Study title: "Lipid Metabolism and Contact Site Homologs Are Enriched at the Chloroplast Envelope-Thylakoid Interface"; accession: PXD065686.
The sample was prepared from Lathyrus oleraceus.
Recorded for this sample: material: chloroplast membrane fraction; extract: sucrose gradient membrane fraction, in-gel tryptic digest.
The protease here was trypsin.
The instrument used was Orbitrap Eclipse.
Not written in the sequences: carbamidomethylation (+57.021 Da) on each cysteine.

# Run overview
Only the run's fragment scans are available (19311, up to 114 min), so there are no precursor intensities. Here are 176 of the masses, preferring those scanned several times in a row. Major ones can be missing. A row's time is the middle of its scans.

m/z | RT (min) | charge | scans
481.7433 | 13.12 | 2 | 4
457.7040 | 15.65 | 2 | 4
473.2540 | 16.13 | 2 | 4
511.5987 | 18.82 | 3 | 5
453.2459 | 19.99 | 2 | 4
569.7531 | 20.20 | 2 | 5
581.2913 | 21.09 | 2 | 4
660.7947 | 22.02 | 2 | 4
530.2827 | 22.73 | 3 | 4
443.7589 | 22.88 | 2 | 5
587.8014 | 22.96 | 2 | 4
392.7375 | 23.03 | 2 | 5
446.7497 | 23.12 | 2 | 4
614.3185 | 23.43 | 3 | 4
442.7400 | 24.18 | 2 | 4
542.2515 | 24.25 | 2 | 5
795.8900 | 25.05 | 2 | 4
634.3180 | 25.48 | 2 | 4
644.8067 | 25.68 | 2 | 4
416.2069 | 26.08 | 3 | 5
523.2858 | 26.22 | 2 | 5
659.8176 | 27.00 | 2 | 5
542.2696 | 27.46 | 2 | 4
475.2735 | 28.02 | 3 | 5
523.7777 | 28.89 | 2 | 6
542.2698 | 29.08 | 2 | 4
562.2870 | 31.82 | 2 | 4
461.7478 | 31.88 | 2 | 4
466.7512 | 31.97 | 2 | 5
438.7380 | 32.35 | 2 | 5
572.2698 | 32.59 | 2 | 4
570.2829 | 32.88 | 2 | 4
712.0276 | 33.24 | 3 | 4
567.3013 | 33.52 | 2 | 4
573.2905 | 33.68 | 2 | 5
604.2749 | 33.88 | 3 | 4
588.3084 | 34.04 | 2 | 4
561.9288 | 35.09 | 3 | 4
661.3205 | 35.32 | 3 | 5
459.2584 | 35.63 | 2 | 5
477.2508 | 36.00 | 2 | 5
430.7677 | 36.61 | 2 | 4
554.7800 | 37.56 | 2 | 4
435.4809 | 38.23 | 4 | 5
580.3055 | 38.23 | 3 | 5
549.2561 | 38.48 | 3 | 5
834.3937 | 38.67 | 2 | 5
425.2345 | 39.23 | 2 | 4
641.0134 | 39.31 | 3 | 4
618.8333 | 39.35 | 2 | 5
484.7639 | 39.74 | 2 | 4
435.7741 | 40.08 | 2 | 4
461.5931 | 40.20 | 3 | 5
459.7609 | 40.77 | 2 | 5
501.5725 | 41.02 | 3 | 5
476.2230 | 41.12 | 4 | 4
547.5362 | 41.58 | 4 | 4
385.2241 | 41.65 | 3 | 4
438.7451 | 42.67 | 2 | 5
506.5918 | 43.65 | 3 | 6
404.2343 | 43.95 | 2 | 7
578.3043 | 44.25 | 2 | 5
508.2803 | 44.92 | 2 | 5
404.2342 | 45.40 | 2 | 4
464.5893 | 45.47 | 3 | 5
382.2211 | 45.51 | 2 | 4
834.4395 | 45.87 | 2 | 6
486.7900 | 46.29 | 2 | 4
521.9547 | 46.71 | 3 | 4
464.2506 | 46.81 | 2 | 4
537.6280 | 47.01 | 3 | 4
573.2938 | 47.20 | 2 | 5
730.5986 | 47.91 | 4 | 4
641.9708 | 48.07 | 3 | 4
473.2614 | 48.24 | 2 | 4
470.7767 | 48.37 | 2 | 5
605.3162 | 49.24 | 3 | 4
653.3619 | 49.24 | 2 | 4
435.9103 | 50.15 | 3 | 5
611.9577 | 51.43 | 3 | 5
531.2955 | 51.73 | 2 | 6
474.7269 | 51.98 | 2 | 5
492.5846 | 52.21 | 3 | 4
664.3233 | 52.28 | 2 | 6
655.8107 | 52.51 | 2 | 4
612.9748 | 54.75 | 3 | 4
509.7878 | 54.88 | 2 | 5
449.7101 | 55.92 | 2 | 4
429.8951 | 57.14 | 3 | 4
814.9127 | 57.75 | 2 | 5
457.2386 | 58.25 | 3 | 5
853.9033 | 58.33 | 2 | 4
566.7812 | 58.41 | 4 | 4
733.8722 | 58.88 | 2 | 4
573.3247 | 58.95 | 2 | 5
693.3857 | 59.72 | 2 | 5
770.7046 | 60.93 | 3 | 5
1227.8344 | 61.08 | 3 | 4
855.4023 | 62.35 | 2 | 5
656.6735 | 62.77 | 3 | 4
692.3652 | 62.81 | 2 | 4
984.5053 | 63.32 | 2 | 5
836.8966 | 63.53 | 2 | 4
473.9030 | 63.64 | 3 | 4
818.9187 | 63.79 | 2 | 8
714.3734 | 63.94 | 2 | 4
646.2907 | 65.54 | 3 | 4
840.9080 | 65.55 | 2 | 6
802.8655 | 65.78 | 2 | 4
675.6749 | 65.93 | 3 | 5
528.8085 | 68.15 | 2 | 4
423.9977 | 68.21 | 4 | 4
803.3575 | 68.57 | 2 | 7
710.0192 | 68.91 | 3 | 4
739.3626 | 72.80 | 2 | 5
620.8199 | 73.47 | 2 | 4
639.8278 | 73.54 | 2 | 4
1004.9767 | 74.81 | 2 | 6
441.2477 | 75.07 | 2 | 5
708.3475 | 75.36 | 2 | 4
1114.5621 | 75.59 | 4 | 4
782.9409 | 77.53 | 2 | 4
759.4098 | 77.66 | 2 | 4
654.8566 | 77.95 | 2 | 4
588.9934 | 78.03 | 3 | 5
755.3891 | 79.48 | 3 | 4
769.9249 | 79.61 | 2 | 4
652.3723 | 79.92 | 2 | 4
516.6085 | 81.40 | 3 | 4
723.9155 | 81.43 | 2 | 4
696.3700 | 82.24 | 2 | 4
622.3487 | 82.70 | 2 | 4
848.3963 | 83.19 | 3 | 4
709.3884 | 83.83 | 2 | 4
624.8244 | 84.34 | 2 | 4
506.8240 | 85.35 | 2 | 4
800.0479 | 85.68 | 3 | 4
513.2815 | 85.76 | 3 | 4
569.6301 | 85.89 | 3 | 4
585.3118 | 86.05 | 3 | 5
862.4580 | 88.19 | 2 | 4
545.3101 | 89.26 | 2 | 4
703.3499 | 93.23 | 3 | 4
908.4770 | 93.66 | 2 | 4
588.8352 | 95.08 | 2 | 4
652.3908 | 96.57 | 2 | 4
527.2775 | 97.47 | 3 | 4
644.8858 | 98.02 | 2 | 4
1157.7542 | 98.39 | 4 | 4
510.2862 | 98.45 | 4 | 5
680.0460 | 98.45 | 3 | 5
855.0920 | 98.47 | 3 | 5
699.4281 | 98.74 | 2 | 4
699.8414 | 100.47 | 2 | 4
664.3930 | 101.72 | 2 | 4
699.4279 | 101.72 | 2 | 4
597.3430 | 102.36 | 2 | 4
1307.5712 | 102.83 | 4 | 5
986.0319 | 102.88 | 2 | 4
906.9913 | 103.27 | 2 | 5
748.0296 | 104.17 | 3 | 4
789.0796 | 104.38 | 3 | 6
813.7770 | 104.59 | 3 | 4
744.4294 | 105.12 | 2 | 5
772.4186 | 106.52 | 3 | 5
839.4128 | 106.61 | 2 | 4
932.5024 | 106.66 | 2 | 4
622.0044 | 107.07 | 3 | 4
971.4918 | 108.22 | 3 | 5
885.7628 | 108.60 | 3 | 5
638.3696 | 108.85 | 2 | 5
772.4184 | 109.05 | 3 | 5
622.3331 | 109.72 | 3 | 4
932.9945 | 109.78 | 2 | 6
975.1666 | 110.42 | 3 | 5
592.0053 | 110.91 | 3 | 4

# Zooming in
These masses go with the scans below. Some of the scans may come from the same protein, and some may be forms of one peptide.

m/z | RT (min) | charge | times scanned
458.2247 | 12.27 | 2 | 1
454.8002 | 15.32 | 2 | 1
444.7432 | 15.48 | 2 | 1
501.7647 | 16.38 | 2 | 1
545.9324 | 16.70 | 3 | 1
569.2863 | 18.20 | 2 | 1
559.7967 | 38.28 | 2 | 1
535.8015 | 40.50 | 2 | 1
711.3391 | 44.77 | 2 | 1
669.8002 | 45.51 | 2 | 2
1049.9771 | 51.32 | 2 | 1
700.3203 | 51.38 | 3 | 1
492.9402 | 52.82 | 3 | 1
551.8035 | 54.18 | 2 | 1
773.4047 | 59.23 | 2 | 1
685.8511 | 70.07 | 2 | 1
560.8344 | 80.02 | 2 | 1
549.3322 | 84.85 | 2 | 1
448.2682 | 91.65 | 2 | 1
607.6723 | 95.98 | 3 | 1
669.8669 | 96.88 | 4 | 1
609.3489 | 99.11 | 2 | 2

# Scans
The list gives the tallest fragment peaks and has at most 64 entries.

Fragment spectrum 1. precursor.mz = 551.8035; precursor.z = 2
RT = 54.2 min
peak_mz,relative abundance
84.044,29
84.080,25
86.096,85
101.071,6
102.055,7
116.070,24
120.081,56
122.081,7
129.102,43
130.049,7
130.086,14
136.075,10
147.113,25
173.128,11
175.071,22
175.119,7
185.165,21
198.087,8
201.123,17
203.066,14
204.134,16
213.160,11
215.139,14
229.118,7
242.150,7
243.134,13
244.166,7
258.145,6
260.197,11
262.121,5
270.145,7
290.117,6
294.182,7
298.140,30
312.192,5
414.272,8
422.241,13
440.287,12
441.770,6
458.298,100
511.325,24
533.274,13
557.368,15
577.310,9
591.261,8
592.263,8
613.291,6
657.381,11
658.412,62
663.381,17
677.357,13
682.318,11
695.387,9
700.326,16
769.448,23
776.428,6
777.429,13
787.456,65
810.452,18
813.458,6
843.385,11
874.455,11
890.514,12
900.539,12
Best candidate: DSLETVPTIK, 99%
Source protein: Glutamyl-tRNA reductase (KIW84_050602, A0A9D5ACL3)
Fragment ions:
  84.044 imm. E-H2O
  84.080 imm. K-NH3
  86.096 imm. L/I
  102.055 imm. E
  129.102 y1-H2O
  130.086 y1-NH3
  147.113 y1
  173.128 internal SL-CO
  175.071 a2
  201.123 internal SL
  203.066 b2
  215.139 internal TI
  243.134 internal LE
  260.197 y2
  294.182 internal PTI-H2O
  298.140 b3-H2O
  312.192 internal PTI
  440.287 y4-H2O
  441.770 y8-H2O²⁺
  458.298 y4
  557.368 y5
  658.412 y6
  769.448 y7-H2O
  787.456 y7
  900.539 y8

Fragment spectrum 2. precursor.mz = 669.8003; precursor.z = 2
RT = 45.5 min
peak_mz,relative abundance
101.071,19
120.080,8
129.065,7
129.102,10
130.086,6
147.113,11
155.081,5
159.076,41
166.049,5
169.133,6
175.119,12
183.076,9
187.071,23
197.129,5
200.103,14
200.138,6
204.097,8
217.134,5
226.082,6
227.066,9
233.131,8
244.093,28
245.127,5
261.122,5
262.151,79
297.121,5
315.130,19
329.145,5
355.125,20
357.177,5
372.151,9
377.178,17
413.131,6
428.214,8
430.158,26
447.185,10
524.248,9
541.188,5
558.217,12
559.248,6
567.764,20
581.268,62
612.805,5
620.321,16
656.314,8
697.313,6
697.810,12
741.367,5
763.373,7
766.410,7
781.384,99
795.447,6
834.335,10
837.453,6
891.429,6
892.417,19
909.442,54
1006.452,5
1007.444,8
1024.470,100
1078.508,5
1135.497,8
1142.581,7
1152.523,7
Best candidate: DAQDQLSGFDSR, 99%
Source protein: Geranylgeranyl diphosphate synthase (KIW84_042780, A0A9D4XGF5)
Fragment ions:
  101.071 imm. Q
  120.080 imm. F
  159.076 a2
  175.119 y1
  187.071 b2
  200.103 internal AQ
  244.093 internal QD
  245.127 y2-NH3
  262.151 y2
  297.121 b3-H2O
  315.130 b3
  357.177 internal DQL
  372.151 internal QDQ
  377.178 y3
  413.131 b4-NH3
  430.158 b4
  524.248 y4
  541.188 b5-NH3
  558.217 b5
  567.764 y10-H2O²⁺
  581.268 y5
  763.373 y7-H2O
  781.384 y7
  891.429 y8-H2O
  892.417 y8-NH3
  909.442 y8
  1006.452 y9-H2O
  1007.444 y9-NH3
  1024.470 y9
  1135.497 y10-NH3
  1152.523 y10

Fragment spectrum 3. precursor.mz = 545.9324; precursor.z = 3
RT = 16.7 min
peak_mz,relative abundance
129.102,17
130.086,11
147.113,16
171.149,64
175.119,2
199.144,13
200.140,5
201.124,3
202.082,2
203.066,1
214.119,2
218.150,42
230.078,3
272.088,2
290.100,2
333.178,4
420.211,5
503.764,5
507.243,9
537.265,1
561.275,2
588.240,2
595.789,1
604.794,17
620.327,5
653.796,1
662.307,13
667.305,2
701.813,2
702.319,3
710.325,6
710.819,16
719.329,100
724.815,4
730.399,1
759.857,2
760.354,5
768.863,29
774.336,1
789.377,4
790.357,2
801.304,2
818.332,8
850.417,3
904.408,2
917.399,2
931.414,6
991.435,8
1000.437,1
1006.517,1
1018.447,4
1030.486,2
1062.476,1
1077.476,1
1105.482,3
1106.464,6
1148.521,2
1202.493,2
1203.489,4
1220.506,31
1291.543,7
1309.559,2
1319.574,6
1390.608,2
Best candidate: VVNDSDRTELSSDAK, 99%
Source protein: AT1G65230-like protein (KIW84_033412, A0A9D4XWK2)
Fragment ions:
  129.102 y1-H2O
  130.086 y1-NH3
  147.113 y1
  171.149 a2
  199.144 b2
  200.140 y2-H2O
  201.124 y2-NH3
  202.082 internal ND-CO
  203.066 internal DS
  214.119 internal VN
  218.150 y2
  230.078 internal ND
  272.088 internal SSD-H2O
  290.100 internal SSD
  333.178 y3
  420.211 y4
  503.764 y9²⁺
  507.243 y5
  561.275 y10²⁺
  595.789 y11-H2O²⁺
  604.794 y11²⁺
  620.327 y6
  653.796 y12-NH3²⁺
  662.307 y12²⁺
  710.325 y13-H2O²⁺
  710.819 y13-NH3²⁺
  719.329 y13²⁺
  759.857 y14-H2O²⁺
  760.354 y14-NH3²⁺
  768.863 y14²⁺
  850.417 y8
  1006.517 y9

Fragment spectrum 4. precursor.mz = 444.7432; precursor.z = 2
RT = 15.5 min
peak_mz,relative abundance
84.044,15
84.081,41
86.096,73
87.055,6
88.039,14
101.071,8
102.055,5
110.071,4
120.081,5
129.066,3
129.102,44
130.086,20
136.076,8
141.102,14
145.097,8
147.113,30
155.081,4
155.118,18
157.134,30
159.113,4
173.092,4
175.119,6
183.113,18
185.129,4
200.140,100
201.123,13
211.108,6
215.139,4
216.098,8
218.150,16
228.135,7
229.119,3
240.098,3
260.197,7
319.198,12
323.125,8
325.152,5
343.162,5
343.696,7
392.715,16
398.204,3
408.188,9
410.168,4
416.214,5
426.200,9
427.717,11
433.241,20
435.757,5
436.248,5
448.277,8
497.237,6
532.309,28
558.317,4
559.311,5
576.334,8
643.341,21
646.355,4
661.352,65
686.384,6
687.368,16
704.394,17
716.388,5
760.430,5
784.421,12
Best candidate: NIEVNTAK, 99%
Source protein: Uncharacterized protein (KIW84_076883, A0A9D4VZG8)
Fragment ions:
  84.044 imm. E-H2O
  84.081 imm. K-NH3
  86.096 imm. L/I
  87.055 a1
  102.055 imm. E
  129.102 y1-H2O
  130.086 y1-NH3
  145.097 internal TA-CO
  147.113 y1
  155.081 internal TA-H2O
  173.092 internal TA
  200.140 a2
  201.123 y2-NH3
  211.108 b2-NH3
  216.098 internal NT
  218.150 y2
  228.135 b2
  229.119 internal EV
  319.198 y3
  325.152 internal EVN-H2O
  343.162 internal EVN
  416.214 y4-NH3
  433.241 y4
  532.309 y5
  643.341 y6-H2O
  661.352 y6

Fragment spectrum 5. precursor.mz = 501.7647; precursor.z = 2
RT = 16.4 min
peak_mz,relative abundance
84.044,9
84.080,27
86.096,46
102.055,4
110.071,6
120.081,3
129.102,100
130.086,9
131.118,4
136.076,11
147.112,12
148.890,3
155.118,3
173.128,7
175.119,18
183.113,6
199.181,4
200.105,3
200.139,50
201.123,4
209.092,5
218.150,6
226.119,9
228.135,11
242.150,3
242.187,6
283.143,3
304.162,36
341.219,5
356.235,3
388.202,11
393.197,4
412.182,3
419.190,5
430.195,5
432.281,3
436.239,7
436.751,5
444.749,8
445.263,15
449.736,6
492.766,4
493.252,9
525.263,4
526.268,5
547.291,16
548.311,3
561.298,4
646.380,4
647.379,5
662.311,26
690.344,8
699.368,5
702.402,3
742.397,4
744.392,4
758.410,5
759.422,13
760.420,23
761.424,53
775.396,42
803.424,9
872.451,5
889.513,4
Best candidate: NLLDKDER, 99%
Source protein: 30S ribosomal protein S6 (KIW84_014456, A0A9D5BN81)
Fragment ions:
  84.044 imm. E-H2O
  84.080 imm. K-NH3
  86.096 imm. L/I
  102.055 imm. E
  175.119 y1
  200.139 a2
  228.135 b2
  304.162 y2
  341.219 b3
  388.202 y6²⁺
  419.190 y3
  493.252 parent-NH3²⁺
  662.311 y5
  699.368 b6
  775.396 y6

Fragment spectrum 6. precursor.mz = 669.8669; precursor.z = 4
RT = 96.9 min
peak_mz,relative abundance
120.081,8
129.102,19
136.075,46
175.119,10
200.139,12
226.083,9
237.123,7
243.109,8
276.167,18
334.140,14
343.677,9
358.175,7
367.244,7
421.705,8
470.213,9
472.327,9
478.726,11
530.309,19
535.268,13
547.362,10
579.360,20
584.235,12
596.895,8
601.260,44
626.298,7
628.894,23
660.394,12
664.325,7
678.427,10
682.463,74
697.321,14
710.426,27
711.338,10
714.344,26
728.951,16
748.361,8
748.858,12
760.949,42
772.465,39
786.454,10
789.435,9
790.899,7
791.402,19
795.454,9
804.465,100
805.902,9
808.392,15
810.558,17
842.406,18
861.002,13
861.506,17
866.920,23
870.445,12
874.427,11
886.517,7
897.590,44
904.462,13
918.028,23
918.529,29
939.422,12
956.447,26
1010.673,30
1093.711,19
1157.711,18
Best candidate: DNKNEIQNLSTYVM[+15.9949]LSKPILALR, 99%
Source protein: Variant 2, Protein NEOXANTHIN-DEFICIENT 1 (KIW84_010045, A0A9D5BDR4)
Fragment ions:
  136.075 imm. Y
  175.119 y1
  243.109 internal QN
  358.175 b3
  421.705 b7²⁺
  470.213 b8-NH3²⁺
  472.327 y4
  478.726 b8²⁺
  535.268 b9²⁺
  547.362 y10-CH4SO²⁺
  579.360 y10²⁺
  584.235 b5-NH3
  596.895 y11-CH4SO²⁺
  601.260 b5
  628.894 y11²⁺
  678.427 y12-CH4SO²⁺
  682.463 y6
  697.321 b6-NH3
  710.426 y12²⁺
  714.344 b6
  728.951 y13-CH4SO²⁺
  760.949 y13²⁺
  772.465 y14-CH4SO²⁺
  795.454 y14-H2O²⁺
  804.465 y14²⁺
  810.558 y7
  842.406 b7
  861.002 y15²⁺
  861.506 y15²⁺ iso1
  897.590 y8
  918.028 y16²⁺
  918.529 y16²⁺ iso1
  939.422 b8-NH3
  956.447 b8
  1010.673 y9
  1093.711 y10-CH4SO
  1157.711 y10
Another precursor seems to contribute: RPIYYDEGTRPM[+15.9949]LYDEGLEITK, 4+, precursor 669.58. Ions: b3 367.244, b4 530.309, y6 660.394, y7 789.435, y8 904.462

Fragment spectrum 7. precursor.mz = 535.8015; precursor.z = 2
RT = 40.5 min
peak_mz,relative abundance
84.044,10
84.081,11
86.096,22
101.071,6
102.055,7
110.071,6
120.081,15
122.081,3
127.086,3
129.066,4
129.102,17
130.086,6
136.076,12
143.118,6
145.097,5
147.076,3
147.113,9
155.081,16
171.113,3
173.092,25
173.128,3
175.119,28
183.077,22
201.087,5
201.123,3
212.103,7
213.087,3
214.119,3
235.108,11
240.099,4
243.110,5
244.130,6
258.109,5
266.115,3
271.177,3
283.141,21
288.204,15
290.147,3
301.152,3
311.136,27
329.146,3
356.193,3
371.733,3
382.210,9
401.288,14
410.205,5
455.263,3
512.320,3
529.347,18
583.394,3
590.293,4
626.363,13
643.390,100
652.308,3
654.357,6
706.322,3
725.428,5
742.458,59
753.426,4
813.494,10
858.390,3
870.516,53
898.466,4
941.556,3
Best candidate: EAGAVNQLIR, 99%
Source protein: Uncharacterized protein (KIW84_061245, A0A9D4W3X8)
Fragment ions:
  84.044 imm. E-H2O
  86.096 imm. L/I
  101.071 imm. Q
  102.055 a1
  129.066 internal AG
  143.118 internal AV-CO
  171.113 internal AV
  173.092 a2
  175.119 y1
  183.077 b2-H2O
  201.087 b2
  214.119 internal VN
  240.099 b3-H2O
  243.110 internal NQ
  258.109 b3
  271.177 y2-NH3
  288.204 y2
  301.152 a4
  311.136 b4-H2O
  329.146 b4
  356.193 internal NQL
  371.733 y6²⁺
  401.288 y3
  410.205 b5-H2O
  455.263 internal VNQL
  512.320 y4-NH3
  529.347 y4
  626.363 y5-NH3
  643.390 y5
  652.308 b7-H2O
  725.428 y6-NH3
  742.458 y6
  813.494 y7
  870.516 y8
  941.556 y9

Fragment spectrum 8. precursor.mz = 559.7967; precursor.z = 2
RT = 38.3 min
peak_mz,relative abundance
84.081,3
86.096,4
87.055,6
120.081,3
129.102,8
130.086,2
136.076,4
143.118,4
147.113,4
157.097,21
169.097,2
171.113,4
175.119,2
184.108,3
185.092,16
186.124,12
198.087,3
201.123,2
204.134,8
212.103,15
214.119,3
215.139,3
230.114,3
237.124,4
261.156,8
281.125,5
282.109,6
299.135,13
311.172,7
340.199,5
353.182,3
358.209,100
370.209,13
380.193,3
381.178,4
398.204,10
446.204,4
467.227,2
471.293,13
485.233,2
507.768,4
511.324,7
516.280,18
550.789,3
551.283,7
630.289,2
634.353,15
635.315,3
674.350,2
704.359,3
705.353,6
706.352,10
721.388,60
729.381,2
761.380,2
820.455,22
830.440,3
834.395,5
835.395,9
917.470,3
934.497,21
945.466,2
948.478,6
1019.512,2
Best candidate: SPNVSYLPGGK, 99%
Source protein: Prohibitin (KIW84_056413, A0A9D4X0K8)
Fragment ions:
  84.081 imm. K-NH3
  86.096 imm. L/I
  87.055 imm. N
  129.102 y1-H2O
  130.086 y1-NH3
  136.076 imm. Y
  147.113 y1
  157.097 a2
  184.108 internal PN-CO
  185.092 b2
  186.124 y2-H2O
  204.134 y2
  212.103 internal PN
  214.119 internal NV
  261.156 y3
  281.125 b3-H2O
  282.109 b3-NH3
  299.135 b3
  311.172 internal PNV
  340.199 y4-H2O
  358.209 y4
  370.209 a4
  380.193 b4-H2O
  381.178 b4-NH3
  398.204 b4
  467.227 b5-H2O
  471.293 y5
  485.233 b5
  507.768 y10-NH3²⁺
  516.280 y10²⁺
  550.789 parent-H2O²⁺
  551.283 parent-NH3²⁺
  630.289 b6-H2O
  634.353 y6
  674.350 internal PNVSYL
  704.359 y7-NH3
  721.388 y7
  761.380 b7
  820.455 y8
  917.470 y9-NH3
  934.497 y9

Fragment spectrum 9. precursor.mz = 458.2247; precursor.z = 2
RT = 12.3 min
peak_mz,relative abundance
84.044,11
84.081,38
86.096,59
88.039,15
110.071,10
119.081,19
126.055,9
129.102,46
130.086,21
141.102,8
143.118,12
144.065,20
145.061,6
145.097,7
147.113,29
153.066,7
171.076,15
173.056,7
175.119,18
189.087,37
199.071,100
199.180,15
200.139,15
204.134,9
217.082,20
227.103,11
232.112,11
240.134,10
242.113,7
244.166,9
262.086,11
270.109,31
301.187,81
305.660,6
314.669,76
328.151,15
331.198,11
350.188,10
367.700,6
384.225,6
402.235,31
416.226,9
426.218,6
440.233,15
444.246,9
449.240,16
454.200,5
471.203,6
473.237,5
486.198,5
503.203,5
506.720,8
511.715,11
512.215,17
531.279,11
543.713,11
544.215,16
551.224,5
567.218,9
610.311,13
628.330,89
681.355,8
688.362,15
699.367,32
Best candidate: DTAPETPGK, 99%
Source protein: H(+)-exporting diphosphatase (KIW84_041225, A0A9D4X9E0)
Fragment ions:
  84.044 imm. E-H2O
  84.081 imm. K-NH3
  88.039 a1
  129.102 y1-H2O
  130.086 y1-NH3
  147.113 y1
  189.087 a2
  199.071 b2-H2O
  204.134 y2
  217.082 b2
  227.103 internal PE
  270.109 b3-H2O
  301.187 y3
  305.660 y6-H2O²⁺
  314.669 y6²⁺
  328.151 internal PET
  350.188 y7²⁺
  384.225 y4-H2O
  402.235 y4
  531.279 y5
  628.330 y6
  681.355 y7-H2O
  699.367 y7

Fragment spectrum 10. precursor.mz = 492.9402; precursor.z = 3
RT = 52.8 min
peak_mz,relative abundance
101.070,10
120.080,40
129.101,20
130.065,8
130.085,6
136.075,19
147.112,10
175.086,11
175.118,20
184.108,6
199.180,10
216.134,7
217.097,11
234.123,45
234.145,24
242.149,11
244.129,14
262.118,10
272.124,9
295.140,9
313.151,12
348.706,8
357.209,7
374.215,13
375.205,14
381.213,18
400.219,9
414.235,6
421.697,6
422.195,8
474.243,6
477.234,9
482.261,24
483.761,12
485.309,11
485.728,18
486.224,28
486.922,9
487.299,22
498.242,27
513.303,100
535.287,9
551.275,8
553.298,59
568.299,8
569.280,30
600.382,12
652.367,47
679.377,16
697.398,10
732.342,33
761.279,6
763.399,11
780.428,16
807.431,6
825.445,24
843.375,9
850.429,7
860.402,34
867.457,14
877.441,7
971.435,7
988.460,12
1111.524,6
Best candidate: KDVGLPSQVATFSK, 99%
Source protein: Variant 2, Protein NEOXANTHIN-DEFICIENT 1 (KIW84_010045, A0A9D5BDR4)
Fragment ions:
  101.070 imm. Q
  120.080 imm. F
  129.101 y1-H2O
  130.085 y1-NH3
  147.112 y1
  216.134 a2
  234.145 y2
  244.129 b2
  272.124 internal DVG
  295.140 internal PSQ-H2O
  313.151 internal PSQ
  381.213 y3
  400.219 b4
  474.243 y9-NH3²⁺
  482.261 y4
  485.309 a5
  513.303 b5
  535.287 y5-H2O
  553.298 y5
  652.367 y6
  679.377 b7-H2O
  763.399 y7-NH3
  780.428 y7
  807.431 b8-H2O
  825.445 b8
  850.429 y8-NH3
  867.457 y8
Another precursor seems to contribute: NFLLQQYAGHER, 3+, precursor 492.58. Ions: y1 175.118, b2 262.118, b3 375.205, y4 498.242, y5 569.280, y6 732.342, y7 860.402, y8 988.460

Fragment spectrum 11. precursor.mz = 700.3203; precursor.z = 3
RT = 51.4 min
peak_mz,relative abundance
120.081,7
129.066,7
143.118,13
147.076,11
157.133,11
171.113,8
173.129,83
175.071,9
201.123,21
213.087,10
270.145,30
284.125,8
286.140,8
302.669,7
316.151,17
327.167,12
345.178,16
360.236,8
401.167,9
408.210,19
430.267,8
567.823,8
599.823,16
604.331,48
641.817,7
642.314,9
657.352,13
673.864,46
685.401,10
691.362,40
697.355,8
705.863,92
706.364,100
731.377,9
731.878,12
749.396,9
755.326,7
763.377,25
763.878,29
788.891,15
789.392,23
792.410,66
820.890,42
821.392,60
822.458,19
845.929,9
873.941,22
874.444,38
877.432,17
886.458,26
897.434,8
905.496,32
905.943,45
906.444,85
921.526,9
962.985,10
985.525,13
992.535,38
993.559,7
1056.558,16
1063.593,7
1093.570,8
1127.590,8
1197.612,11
Best candidate: SLDAEDTCNTSLTSPVSSSK, 90%
Source protein: Variant 2, Protein NEOXANTHIN-DEFICIENT 1 (KIW84_010045, A0A9D5BDR4)
Fragment ions:
  173.129 a2
  201.123 b2
  286.140 internal TSP
  302.669 y6²⁺
  316.151 b3
  408.210 y4
  604.331 y6
  691.362 y7
  792.410 y8
  905.496 y9
  992.535 y10
  1093.570 y11
Another precursor seems to contribute: SSLGLDDPDAAAVHM[+15.9949]EIGRK, 3+, precursor 700.01. Ions: b2 175.071, b4 345.178, y3 360.236, y6 749.396, y7 886.458, y8 985.525, y9 1056.558

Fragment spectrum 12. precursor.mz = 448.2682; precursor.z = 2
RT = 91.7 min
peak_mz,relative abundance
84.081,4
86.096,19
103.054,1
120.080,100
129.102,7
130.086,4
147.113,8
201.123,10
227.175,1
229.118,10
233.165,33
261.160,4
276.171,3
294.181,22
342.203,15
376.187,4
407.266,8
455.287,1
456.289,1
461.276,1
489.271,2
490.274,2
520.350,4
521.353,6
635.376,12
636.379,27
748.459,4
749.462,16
Best candidate: FLDILFK, 99%
Source protein: Small multi-drug export (KIW84_023451, A0A9D4YIX2)
Fragment ions:
  84.081 imm. K-NH3
  86.096 imm. L/I
  120.080 imm. F
  129.102 y1-H2O
  130.086 y1-NH3
  147.113 y1
  201.123 internal LD-CO
  227.175 internal IL
  229.118 internal LD
  233.165 a2
  261.160 b2
  276.171 y2-H2O
  294.181 y2
  342.203 internal LDI
  376.187 b3
  407.266 y3
  455.287 internal LDIL
  461.276 a4
  489.271 b4
  520.350 y4
  635.376 y5
  748.459 y6

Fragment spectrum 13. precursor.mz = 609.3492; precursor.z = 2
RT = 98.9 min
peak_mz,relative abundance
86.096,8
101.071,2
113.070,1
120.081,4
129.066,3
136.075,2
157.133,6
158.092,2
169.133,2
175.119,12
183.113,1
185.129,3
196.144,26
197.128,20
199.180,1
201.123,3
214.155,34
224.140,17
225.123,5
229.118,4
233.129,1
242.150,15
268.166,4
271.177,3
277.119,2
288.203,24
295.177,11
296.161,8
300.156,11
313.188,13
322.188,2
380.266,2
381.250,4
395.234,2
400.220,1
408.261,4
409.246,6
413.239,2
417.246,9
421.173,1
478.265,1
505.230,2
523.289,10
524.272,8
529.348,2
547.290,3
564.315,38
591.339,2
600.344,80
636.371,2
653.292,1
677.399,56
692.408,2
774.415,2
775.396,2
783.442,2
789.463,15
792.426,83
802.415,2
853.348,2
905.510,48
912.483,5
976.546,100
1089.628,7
Best candidate: QLALDIFELR, 99%
Source protein: AT1G65230-like protein (KIW84_033412, A0A9D4XWK2)
Fragment ions:
  86.096 imm. L/I
  101.071 a1
  120.081 imm. F
  157.133 internal LA-CO
  158.092 y1-NH3
  175.119 y1
  185.129 internal LA
  201.123 internal LD-CO
  214.155 a2
  224.140 b2-H2O
  225.123 b2-NH3
  229.118 internal LD
  242.150 b2
  271.177 y2-NH3
  277.119 internal FE
  288.203 y2
  295.177 b3-H2O
  296.161 b3-NH3
  300.156 internal ALD
  313.188 b3
  400.220 y3-NH3
  408.261 b4-H2O
  409.246 b4-NH3
  413.239 internal LALD
  417.246 y3
  505.230 internal DIFE
  523.289 b5-H2O
  524.272 b5-NH3
  547.290 y4-NH3
  564.315 y4
  600.344 parent-H2O²⁺
  636.371 b6-H2O
  677.399 y5
  774.415 y6-H2O
  775.396 y6-NH3
  783.442 b7-H2O
  792.426 y6
  905.510 y7
  912.483 b8-H2O
  976.546 y8
  1089.628 y9

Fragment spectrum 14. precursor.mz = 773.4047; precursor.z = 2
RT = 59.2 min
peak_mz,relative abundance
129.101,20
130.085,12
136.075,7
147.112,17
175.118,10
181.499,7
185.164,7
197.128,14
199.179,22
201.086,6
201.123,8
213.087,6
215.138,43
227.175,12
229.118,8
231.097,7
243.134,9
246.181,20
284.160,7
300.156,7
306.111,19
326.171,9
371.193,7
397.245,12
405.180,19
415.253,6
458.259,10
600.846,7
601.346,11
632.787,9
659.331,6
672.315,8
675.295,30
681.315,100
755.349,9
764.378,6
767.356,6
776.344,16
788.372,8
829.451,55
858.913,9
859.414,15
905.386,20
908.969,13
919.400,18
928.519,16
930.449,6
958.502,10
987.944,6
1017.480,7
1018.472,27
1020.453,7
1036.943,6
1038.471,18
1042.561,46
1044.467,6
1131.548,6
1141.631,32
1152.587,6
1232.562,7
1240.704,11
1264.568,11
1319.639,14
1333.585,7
Best candidate: SAM[+15.9949]VVNVGAEGNIIR, 90%
Source protein: Strictosidine synthase conserved region domain-containing protein (KIW84_013723, A0A9D5GY75)
Fragment ions:
  175.118 y1
  306.111 b3
  405.180 b4
  829.451 y8
  928.519 y9
  1042.561 y10
  1141.631 y11
  1240.704 y12

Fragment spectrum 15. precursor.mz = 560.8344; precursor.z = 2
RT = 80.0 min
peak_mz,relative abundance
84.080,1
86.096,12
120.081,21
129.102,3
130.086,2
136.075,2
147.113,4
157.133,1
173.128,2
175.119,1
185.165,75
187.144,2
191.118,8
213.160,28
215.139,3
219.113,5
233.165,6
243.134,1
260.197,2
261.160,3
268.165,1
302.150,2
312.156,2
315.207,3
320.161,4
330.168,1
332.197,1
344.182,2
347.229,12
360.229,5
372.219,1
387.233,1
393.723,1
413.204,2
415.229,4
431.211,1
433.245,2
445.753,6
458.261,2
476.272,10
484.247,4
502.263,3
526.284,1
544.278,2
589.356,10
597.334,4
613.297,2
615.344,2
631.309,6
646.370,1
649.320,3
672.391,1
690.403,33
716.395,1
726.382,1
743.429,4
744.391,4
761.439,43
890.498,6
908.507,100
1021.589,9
Best candidate: VLFATLESIK, 99%
Source protein: AT1G65230-like protein (KIW84_033412, A0A9D4XWK2)
Fragment ions:
  84.080 imm. K-NH3
  86.096 imm. L/I
  120.081 imm. F
  129.102 y1-H2O
  130.086 y1-NH3
  147.113 y1
  185.165 a2
  187.144 internal TL-CO
  191.118 internal FA-CO
  213.160 b2
  215.139 internal TL
  219.113 internal FA
  233.165 internal LF-CO
  243.134 internal LE
  260.197 y2
  261.160 internal LF
  302.150 internal FAT-H2O
  312.156 internal LES-H2O
  320.161 internal FAT
  330.168 internal LES
  332.197 internal LFA
  344.182 internal TLE
  347.229 y3
  360.229 b3
  372.219 y7-H2O²⁺
  431.211 internal TLES
  433.245 internal LFAT
  445.753 y8-H2O²⁺
  458.261 y4-H2O
  476.272 y4
  589.356 y5
  672.391 y6-H2O
  690.403 y6
  743.429 y7-H2O
  761.439 y7
  890.498 y8-H2O
  908.507 y8
  1021.589 y9

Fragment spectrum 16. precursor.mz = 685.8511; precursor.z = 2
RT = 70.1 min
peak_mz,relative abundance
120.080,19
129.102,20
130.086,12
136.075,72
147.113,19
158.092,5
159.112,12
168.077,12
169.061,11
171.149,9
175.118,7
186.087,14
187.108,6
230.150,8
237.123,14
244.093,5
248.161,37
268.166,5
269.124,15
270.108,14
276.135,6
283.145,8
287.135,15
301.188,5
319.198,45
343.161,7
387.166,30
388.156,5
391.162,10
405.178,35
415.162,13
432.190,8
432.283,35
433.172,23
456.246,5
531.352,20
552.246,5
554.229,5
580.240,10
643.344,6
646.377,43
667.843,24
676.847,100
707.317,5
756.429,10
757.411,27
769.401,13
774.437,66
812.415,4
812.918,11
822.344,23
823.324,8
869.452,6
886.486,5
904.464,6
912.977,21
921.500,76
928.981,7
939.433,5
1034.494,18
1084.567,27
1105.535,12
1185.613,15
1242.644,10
Best candidate: QGTYFQDVLATK, 99%
Source protein: Uncharacterized protein (KIW84_076883, A0A9D4VZG8)
Fragment ions:
  120.080 imm. F
  129.102 y1-H2O
  130.086 y1-NH3
  136.075 imm. Y
  147.113 y1
  158.092 a2
  168.077 b2-H2O
  169.061 b2-NH3
  186.087 b2
  230.150 y2-H2O
  244.093 internal QD
  248.161 y2
  269.124 b3-H2O
  270.108 b3-NH3
  276.135 internal FQ
  287.135 b3
  301.188 y3-H2O
  319.198 y3
  343.161 internal QDV
  391.162 internal FQD
  432.190 b4-H2O
  432.283 y4
  433.172 b4-NH3
  456.246 internal QDVL
  531.352 y5
  554.229 internal YFQD
  580.240 b5-NH3
  646.377 y6
  676.847 parent-H2O²⁺
  707.317 b6-H2O
  756.429 y7-H2O
  757.411 y7-NH3
  774.437 y7
  822.344 b7-H2O
  823.324 b7-NH3
  921.500 y8
  1034.494 b9-H2O
  1084.567 y9
  1105.535 b10-H2O
  1185.613 y10
  1242.644 y11

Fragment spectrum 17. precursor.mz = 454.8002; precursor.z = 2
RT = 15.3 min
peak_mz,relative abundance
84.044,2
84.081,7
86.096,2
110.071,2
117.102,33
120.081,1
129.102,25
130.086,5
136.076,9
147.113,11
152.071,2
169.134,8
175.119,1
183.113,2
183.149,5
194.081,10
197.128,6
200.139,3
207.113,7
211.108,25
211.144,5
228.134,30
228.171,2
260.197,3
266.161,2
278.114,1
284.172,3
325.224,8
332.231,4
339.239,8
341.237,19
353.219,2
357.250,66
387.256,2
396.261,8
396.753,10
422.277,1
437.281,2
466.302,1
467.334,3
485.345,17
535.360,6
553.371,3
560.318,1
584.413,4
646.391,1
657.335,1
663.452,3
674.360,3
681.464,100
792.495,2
Best candidate: VQPVKPLK, 99%
Source protein: Variant 2, Protein NEOXANTHIN-DEFICIENT 1 (KIW84_010045, A0A9D5BDR4)
Fragment ions:
  84.044 imm. Q-NH3
  84.081 imm. K-NH3
  86.096 imm. L/I
  129.102 y1-H2O
  130.086 y1-NH3
  147.113 y1
  169.134 internal PV-CO
  183.149 internal PL-CO
  197.128 internal PV
  200.139 a2
  211.108 b2-NH3
  211.144 internal PL
  228.134 b2
  228.171 internal VK
  260.197 y2
  325.224 internal PVK
  339.239 y3-H2O
  341.237 y6²⁺
  357.250 y3
  396.753 y7-NH3²⁺
  422.277 internal PVKP
  467.334 y4-H2O
  485.345 y4
  535.360 internal PVKPL
  584.413 y5
  681.464 y6
  792.495 y7-NH3

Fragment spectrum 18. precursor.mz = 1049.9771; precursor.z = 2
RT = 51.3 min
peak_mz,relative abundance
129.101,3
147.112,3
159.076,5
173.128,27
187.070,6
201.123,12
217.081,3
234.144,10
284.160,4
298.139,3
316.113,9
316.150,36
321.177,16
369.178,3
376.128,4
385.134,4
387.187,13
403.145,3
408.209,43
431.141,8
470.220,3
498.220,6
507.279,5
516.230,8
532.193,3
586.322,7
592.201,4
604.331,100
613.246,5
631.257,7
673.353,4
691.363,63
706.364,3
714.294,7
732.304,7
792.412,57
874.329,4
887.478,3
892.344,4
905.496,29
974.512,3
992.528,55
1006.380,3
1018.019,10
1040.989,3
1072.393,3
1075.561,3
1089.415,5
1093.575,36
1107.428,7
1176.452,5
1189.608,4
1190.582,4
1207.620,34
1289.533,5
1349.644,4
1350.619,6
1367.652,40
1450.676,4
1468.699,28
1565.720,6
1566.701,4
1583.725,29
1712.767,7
The same neutral mass as scan 11, in a different charge state and at about the same time. Recurring here: scan 11's b3, y4, y6, y7, y8, y9, y10 and y11.
Best candidate: SLDAEDTCNTSLTSPVSSSK, 99%
Source protein: Variant 2, Protein NEOXANTHIN-DEFICIENT 1 (KIW84_010045, A0A9D5BDR4)
Fragment ions:
  129.101 y1-H2O
  147.112 y1
  159.076 internal DA-CO
  173.128 a2
  187.070 internal DA
  201.123 b2
  217.081 internal DT
  234.144 y2
  284.160 internal SPV
  298.139 b3-H2O
  316.113 internal DAE
  316.150 b3
  321.177 y3
  369.178 b4-H2O
  376.128 internal TCN
  387.187 b4
  408.209 y4
  431.141 internal DAED
  498.220 b5-H2O
  507.279 y5
  516.230 b5
  586.322 y6-H2O
  604.331 y6
  613.246 b6-H2O
  631.257 b6
  673.353 y7-H2O
  691.363 y7
  714.294 b7-H2O
  732.304 b7
  792.412 y8
  874.329 b8-H2O
  887.478 y9-H2O
  892.344 b8
  905.496 y9
  974.512 y10-H2O
  992.528 y10
  1006.380 b9
  1075.561 y11-H2O
  1089.415 b10-H2O
  1093.575 y11
  1107.428 b10
  1176.452 b11-H2O
  1189.608 y12-H2O
  1190.582 y12-NH3
  1207.620 y12
  1289.533 b12-H2O
  1349.644 y13-H2O
  1350.619 y13-NH3
  1367.652 y13
  1450.676 y14-H2O
  1468.699 y14
  1565.720 y15-H2O
  1566.701 y15-NH3
  1583.725 y15
  1712.767 y16

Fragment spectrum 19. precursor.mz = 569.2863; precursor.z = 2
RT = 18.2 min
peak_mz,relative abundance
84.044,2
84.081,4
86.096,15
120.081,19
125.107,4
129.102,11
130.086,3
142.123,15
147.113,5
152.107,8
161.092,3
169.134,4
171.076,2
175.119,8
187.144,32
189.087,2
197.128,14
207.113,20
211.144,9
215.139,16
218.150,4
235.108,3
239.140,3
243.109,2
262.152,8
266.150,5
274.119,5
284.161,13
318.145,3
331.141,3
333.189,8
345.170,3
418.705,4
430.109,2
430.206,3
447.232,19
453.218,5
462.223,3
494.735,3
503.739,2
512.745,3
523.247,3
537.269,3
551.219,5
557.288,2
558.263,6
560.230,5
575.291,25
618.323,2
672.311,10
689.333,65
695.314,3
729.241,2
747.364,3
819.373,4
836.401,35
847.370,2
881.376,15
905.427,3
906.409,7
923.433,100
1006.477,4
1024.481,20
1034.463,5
Best candidate: LTSFNQNASR, 99%
Source protein: C-terminal processing peptidase (KIW84_063777, A0A9D4WAS5)
Fragment ions:
  84.044 imm. Q-NH3
  86.096 imm. L/I
  120.081 imm. F
  161.092 internal TS-CO
  171.076 internal TS-H2O
  175.119 y1
  187.144 a2
  189.087 internal TS
  197.128 b2-H2O
  207.113 internal SF-CO
  215.139 b2
  235.108 internal SF
  243.109 internal NQ
  262.152 y2
  284.161 b3-H2O
  333.189 y3
  345.170 y6²⁺
  418.705 y7²⁺
  430.206 y4-NH3
  447.232 y4
  453.218 y8-H2O²⁺
  462.223 y8²⁺
  503.739 y9-H2O²⁺
  512.745 y9²⁺
  558.263 y5-NH3
  575.291 y5
  672.311 y6-NH3
  689.333 y6
  819.373 y7-NH3
  836.401 y7
  905.427 y8-H2O
  906.409 y8-NH3
  923.433 y8
  1006.477 y9-H2O
  1024.481 y9

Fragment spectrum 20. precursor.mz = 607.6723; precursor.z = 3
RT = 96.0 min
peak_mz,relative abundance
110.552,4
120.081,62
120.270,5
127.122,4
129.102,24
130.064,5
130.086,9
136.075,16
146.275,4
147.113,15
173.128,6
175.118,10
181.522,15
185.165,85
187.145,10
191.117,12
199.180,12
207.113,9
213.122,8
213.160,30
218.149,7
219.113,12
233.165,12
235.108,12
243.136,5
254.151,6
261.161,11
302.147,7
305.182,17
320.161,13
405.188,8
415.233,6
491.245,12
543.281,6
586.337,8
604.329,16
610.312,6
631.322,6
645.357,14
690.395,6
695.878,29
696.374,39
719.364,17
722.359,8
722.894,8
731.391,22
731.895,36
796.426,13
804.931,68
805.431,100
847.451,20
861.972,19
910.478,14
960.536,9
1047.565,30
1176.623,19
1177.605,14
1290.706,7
Compared with scan 15, the neutral mass is about 700.34 Da heavier. The peaks in common include that scan's b2 and y1. Shifted by that mass: scan 15's y2 to 960.536 (y9 here), y3 to 1047.565 (y10 here), y4 to 1176.623 (y11 here).
Best candidate: VLFATLESIKDLADSAK, 99%
Source protein: AT1G65230-like protein (KIW84_033412, A0A9D4XWK2)
Fragment ions:
  120.081 imm. F
  129.102 y1-H2O
  130.086 y1-NH3
  147.113 y1
  185.165 a2
  191.117 internal FA-CO
  213.160 b2
  218.149 y2
  219.113 internal FA
  233.165 internal LF-CO
  243.136 internal LE
  261.161 internal LF
  302.147 internal FAT-H2O
  305.182 y3
  320.161 internal FAT
  415.233 y8-H2O²⁺
  491.245 y5
  604.329 y6
  645.357 y12²⁺
  695.878 y13²⁺
  696.374 y13²⁺ iso1
  719.364 y7
  731.391 y14²⁺
  731.895 y14²⁺ iso1
  796.426 y15-NH3²⁺
  804.931 y15²⁺
  805.431 y15²⁺ iso1
  847.451 y8
  960.536 y9
  1047.565 y10
  1176.623 y11

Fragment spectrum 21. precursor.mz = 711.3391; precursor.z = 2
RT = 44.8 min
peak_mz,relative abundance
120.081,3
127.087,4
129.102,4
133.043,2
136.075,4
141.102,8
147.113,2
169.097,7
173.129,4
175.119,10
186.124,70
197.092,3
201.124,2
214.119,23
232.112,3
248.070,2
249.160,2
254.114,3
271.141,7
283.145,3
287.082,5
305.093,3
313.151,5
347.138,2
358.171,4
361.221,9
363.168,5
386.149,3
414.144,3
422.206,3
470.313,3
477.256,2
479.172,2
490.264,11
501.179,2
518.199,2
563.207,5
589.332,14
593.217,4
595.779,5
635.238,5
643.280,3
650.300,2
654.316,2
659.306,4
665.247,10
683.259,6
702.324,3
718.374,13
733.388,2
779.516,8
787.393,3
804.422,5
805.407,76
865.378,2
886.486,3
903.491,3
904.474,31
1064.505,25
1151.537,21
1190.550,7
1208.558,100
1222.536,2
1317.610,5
Best candidate: NVGSCVSEVESVR, 99%
Source protein: Glutamyl-tRNA reductase (KIW84_050602, A0A9D5ACL3)
Fragment ions:
  133.043 imm. C(cam)
  175.119 y1
  186.124 a2
  197.092 b2-NH3
  214.119 b2
  248.070 internal SC
  254.114 b3-NH3
  271.141 b3
  287.082 internal GSC-H2O
  305.093 internal GSC
  347.138 internal SCV
  358.171 b4
  361.221 y3
  490.264 y4
  501.179 b5-NH3
  518.199 b5
  589.332 y5
  595.779 y11-H2O²⁺
  654.316 y12²⁺
  718.374 y6
  787.393 y7-H2O
  805.407 y7
  904.474 y8
  1064.505 y9
  1151.537 y10
  1190.550 y11-H2O
  1208.558 y11

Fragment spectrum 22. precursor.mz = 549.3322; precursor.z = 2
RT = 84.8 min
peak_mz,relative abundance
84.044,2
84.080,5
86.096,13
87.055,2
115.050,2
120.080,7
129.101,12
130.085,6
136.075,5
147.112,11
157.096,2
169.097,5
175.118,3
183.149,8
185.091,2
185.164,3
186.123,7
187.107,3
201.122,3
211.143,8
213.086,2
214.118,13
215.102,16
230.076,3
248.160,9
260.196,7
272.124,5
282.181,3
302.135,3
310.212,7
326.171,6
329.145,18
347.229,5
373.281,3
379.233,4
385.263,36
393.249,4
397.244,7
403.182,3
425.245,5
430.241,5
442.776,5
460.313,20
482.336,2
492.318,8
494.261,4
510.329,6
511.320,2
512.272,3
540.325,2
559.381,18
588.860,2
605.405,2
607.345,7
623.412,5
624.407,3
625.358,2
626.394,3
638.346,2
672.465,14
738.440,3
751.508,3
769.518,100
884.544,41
Best candidate: GGVDPLVSILK, 99%
Source protein: Uncharacterized protein (KIW84_061245, A0A9D4W3X8)
Fragment ions:
  84.080 imm. K-NH3
  86.096 imm. L/I
  87.055 a2
  115.050 b2
  129.101 y1-H2O
  130.085 y1-NH3
  147.112 y1
  157.096 internal GV
  169.097 internal VS-H2O
  183.149 internal PL-CO
  185.091 internal DP-CO
  186.123 a3
  187.107 internal VS
  201.122 internal SI
  211.143 internal PL
  213.086 internal DP
  214.118 b3
  215.102 internal VD
  260.196 y2
  272.124 internal GVD
  310.212 internal PLV
  326.171 internal DPL
  329.145 b4
  373.281 y3
  385.263 y7²⁺
  397.244 internal PLVS
  442.776 y8²⁺
  460.313 y4
  510.329 internal PLVSI
  540.325 parent-H2O²⁺
  559.381 y5
  623.412 internal PLVSIL
  638.346 b7
  672.465 y6
  751.508 y7-H2O
  769.518 y7
  884.544 y8

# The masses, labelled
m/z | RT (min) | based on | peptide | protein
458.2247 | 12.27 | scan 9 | DTAPETPGK | H(+)-exporting diphosphatase (A0A9D4X9E0)
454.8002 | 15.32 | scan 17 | VQPVKPLK | Variant 2, Protein NEOXANTHIN-DEFICIENT 1 (A0A9D5BDR4)
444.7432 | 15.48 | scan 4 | NIEVNTAK | Uncharacterized protein (A0A9D4VZG8)
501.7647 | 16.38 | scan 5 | NLLDKDER | 30S ribosomal protein S6 (A0A9D5BN81)
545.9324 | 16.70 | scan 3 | VVNDSDRTELSSDAK | AT1G65230-like protein (A0A9D4XWK2)
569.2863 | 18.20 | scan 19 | LTSFNQNASR | C-terminal processing peptidase (A0A9D4WAS5)
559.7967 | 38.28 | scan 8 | SPNVSYLPGGK | Prohibitin (A0A9D4X0K8)
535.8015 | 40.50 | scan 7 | EAGAVNQLIR | Uncharacterized protein (A0A9D4W3X8)
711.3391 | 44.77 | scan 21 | NVGSCVSEVESVR | Glutamyl-tRNA reductase (A0A9D5ACL3)
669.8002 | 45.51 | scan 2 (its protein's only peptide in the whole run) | DAQDQLSGFDSR | Geranylgeranyl diphosphate synthase (A0A9D4XGF5) (rests on one peptide)
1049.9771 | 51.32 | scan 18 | SLDAEDTCNTSLTSPVSSSK | Variant 2, Protein NEOXANTHIN-DEFICIENT 1 (A0A9D5BDR4)
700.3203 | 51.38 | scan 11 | SLDAEDTCNTSLTSPVSSSK | Variant 2, Protein NEOXANTHIN-DEFICIENT 1 (A0A9D5BDR4)
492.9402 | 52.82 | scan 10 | KDVGLPSQVATFSK | Variant 2, Protein NEOXANTHIN-DEFICIENT 1 (A0A9D5BDR4)
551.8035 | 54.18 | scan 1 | DSLETVPTIK | Glutamyl-tRNA reductase (A0A9D5ACL3)
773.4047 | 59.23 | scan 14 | SAM[+15.9949]VVNVGAEGNIIR | Strictosidine synthase conserved region domain-containing protein (A0A9D5GY75)
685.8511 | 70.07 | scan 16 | QGTYFQDVLATK | Uncharacterized protein (A0A9D4VZG8)
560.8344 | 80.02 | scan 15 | VLFATLESIK | AT1G65230-like protein (A0A9D4XWK2)
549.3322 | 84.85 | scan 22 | GGVDPLVSILK | Uncharacterized protein (A0A9D4W3X8)
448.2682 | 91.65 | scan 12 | FLDILFK | Small multi-drug export (A0A9D4YIX2)
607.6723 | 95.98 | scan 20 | VLFATLESIKDLADSAK | AT1G65230-like protein (A0A9D4XWK2)
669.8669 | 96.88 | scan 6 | DNKNEIQNLSTYVM[+15.9949]LSKPILALR | Variant 2, Protein NEOXANTHIN-DEFICIENT 1 (A0A9D5BDR4)
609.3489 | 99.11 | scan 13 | QLALDIFELR | AT1G65230-like protein (A0A9D4XWK2)

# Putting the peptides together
- Scans 1 and 21: 2 peptides of Glutamyl-tRNA reductase (KIW84_050602, A0A9D5ACL3). These scans cover residues 376-388 and 429-438 of its 536 residues.
- Scans 3, 13, 15 and 20: 4 peptides of AT1G65230-like protein (KIW84_033412, A0A9D4XWK2). These scans cover residues 82-96, 134-143 and 262-278 of its 336 residues.
- Scans 4 and 16: 2 peptides of Uncharacterized protein (KIW84_076883, A0A9D4VZG8). These scans cover residues 246-257 and 385-392 of its 546 residues.
- Scans 6, 10, 11, 17 and 18: 4 peptides of Variant 2, Protein NEOXANTHIN-DEFICIENT 1 (KIW84_010045, A0A9D5BDR4). These scans cover residues 140-153, 188-207, 244-251 and 282-304 of its 334 residues.
- Scans 7 and 22: 2 peptides of Uncharacterized protein (KIW84_061245, A0A9D4W3X8). These scans cover residues 443-452 and 486-496 of its 838 residues.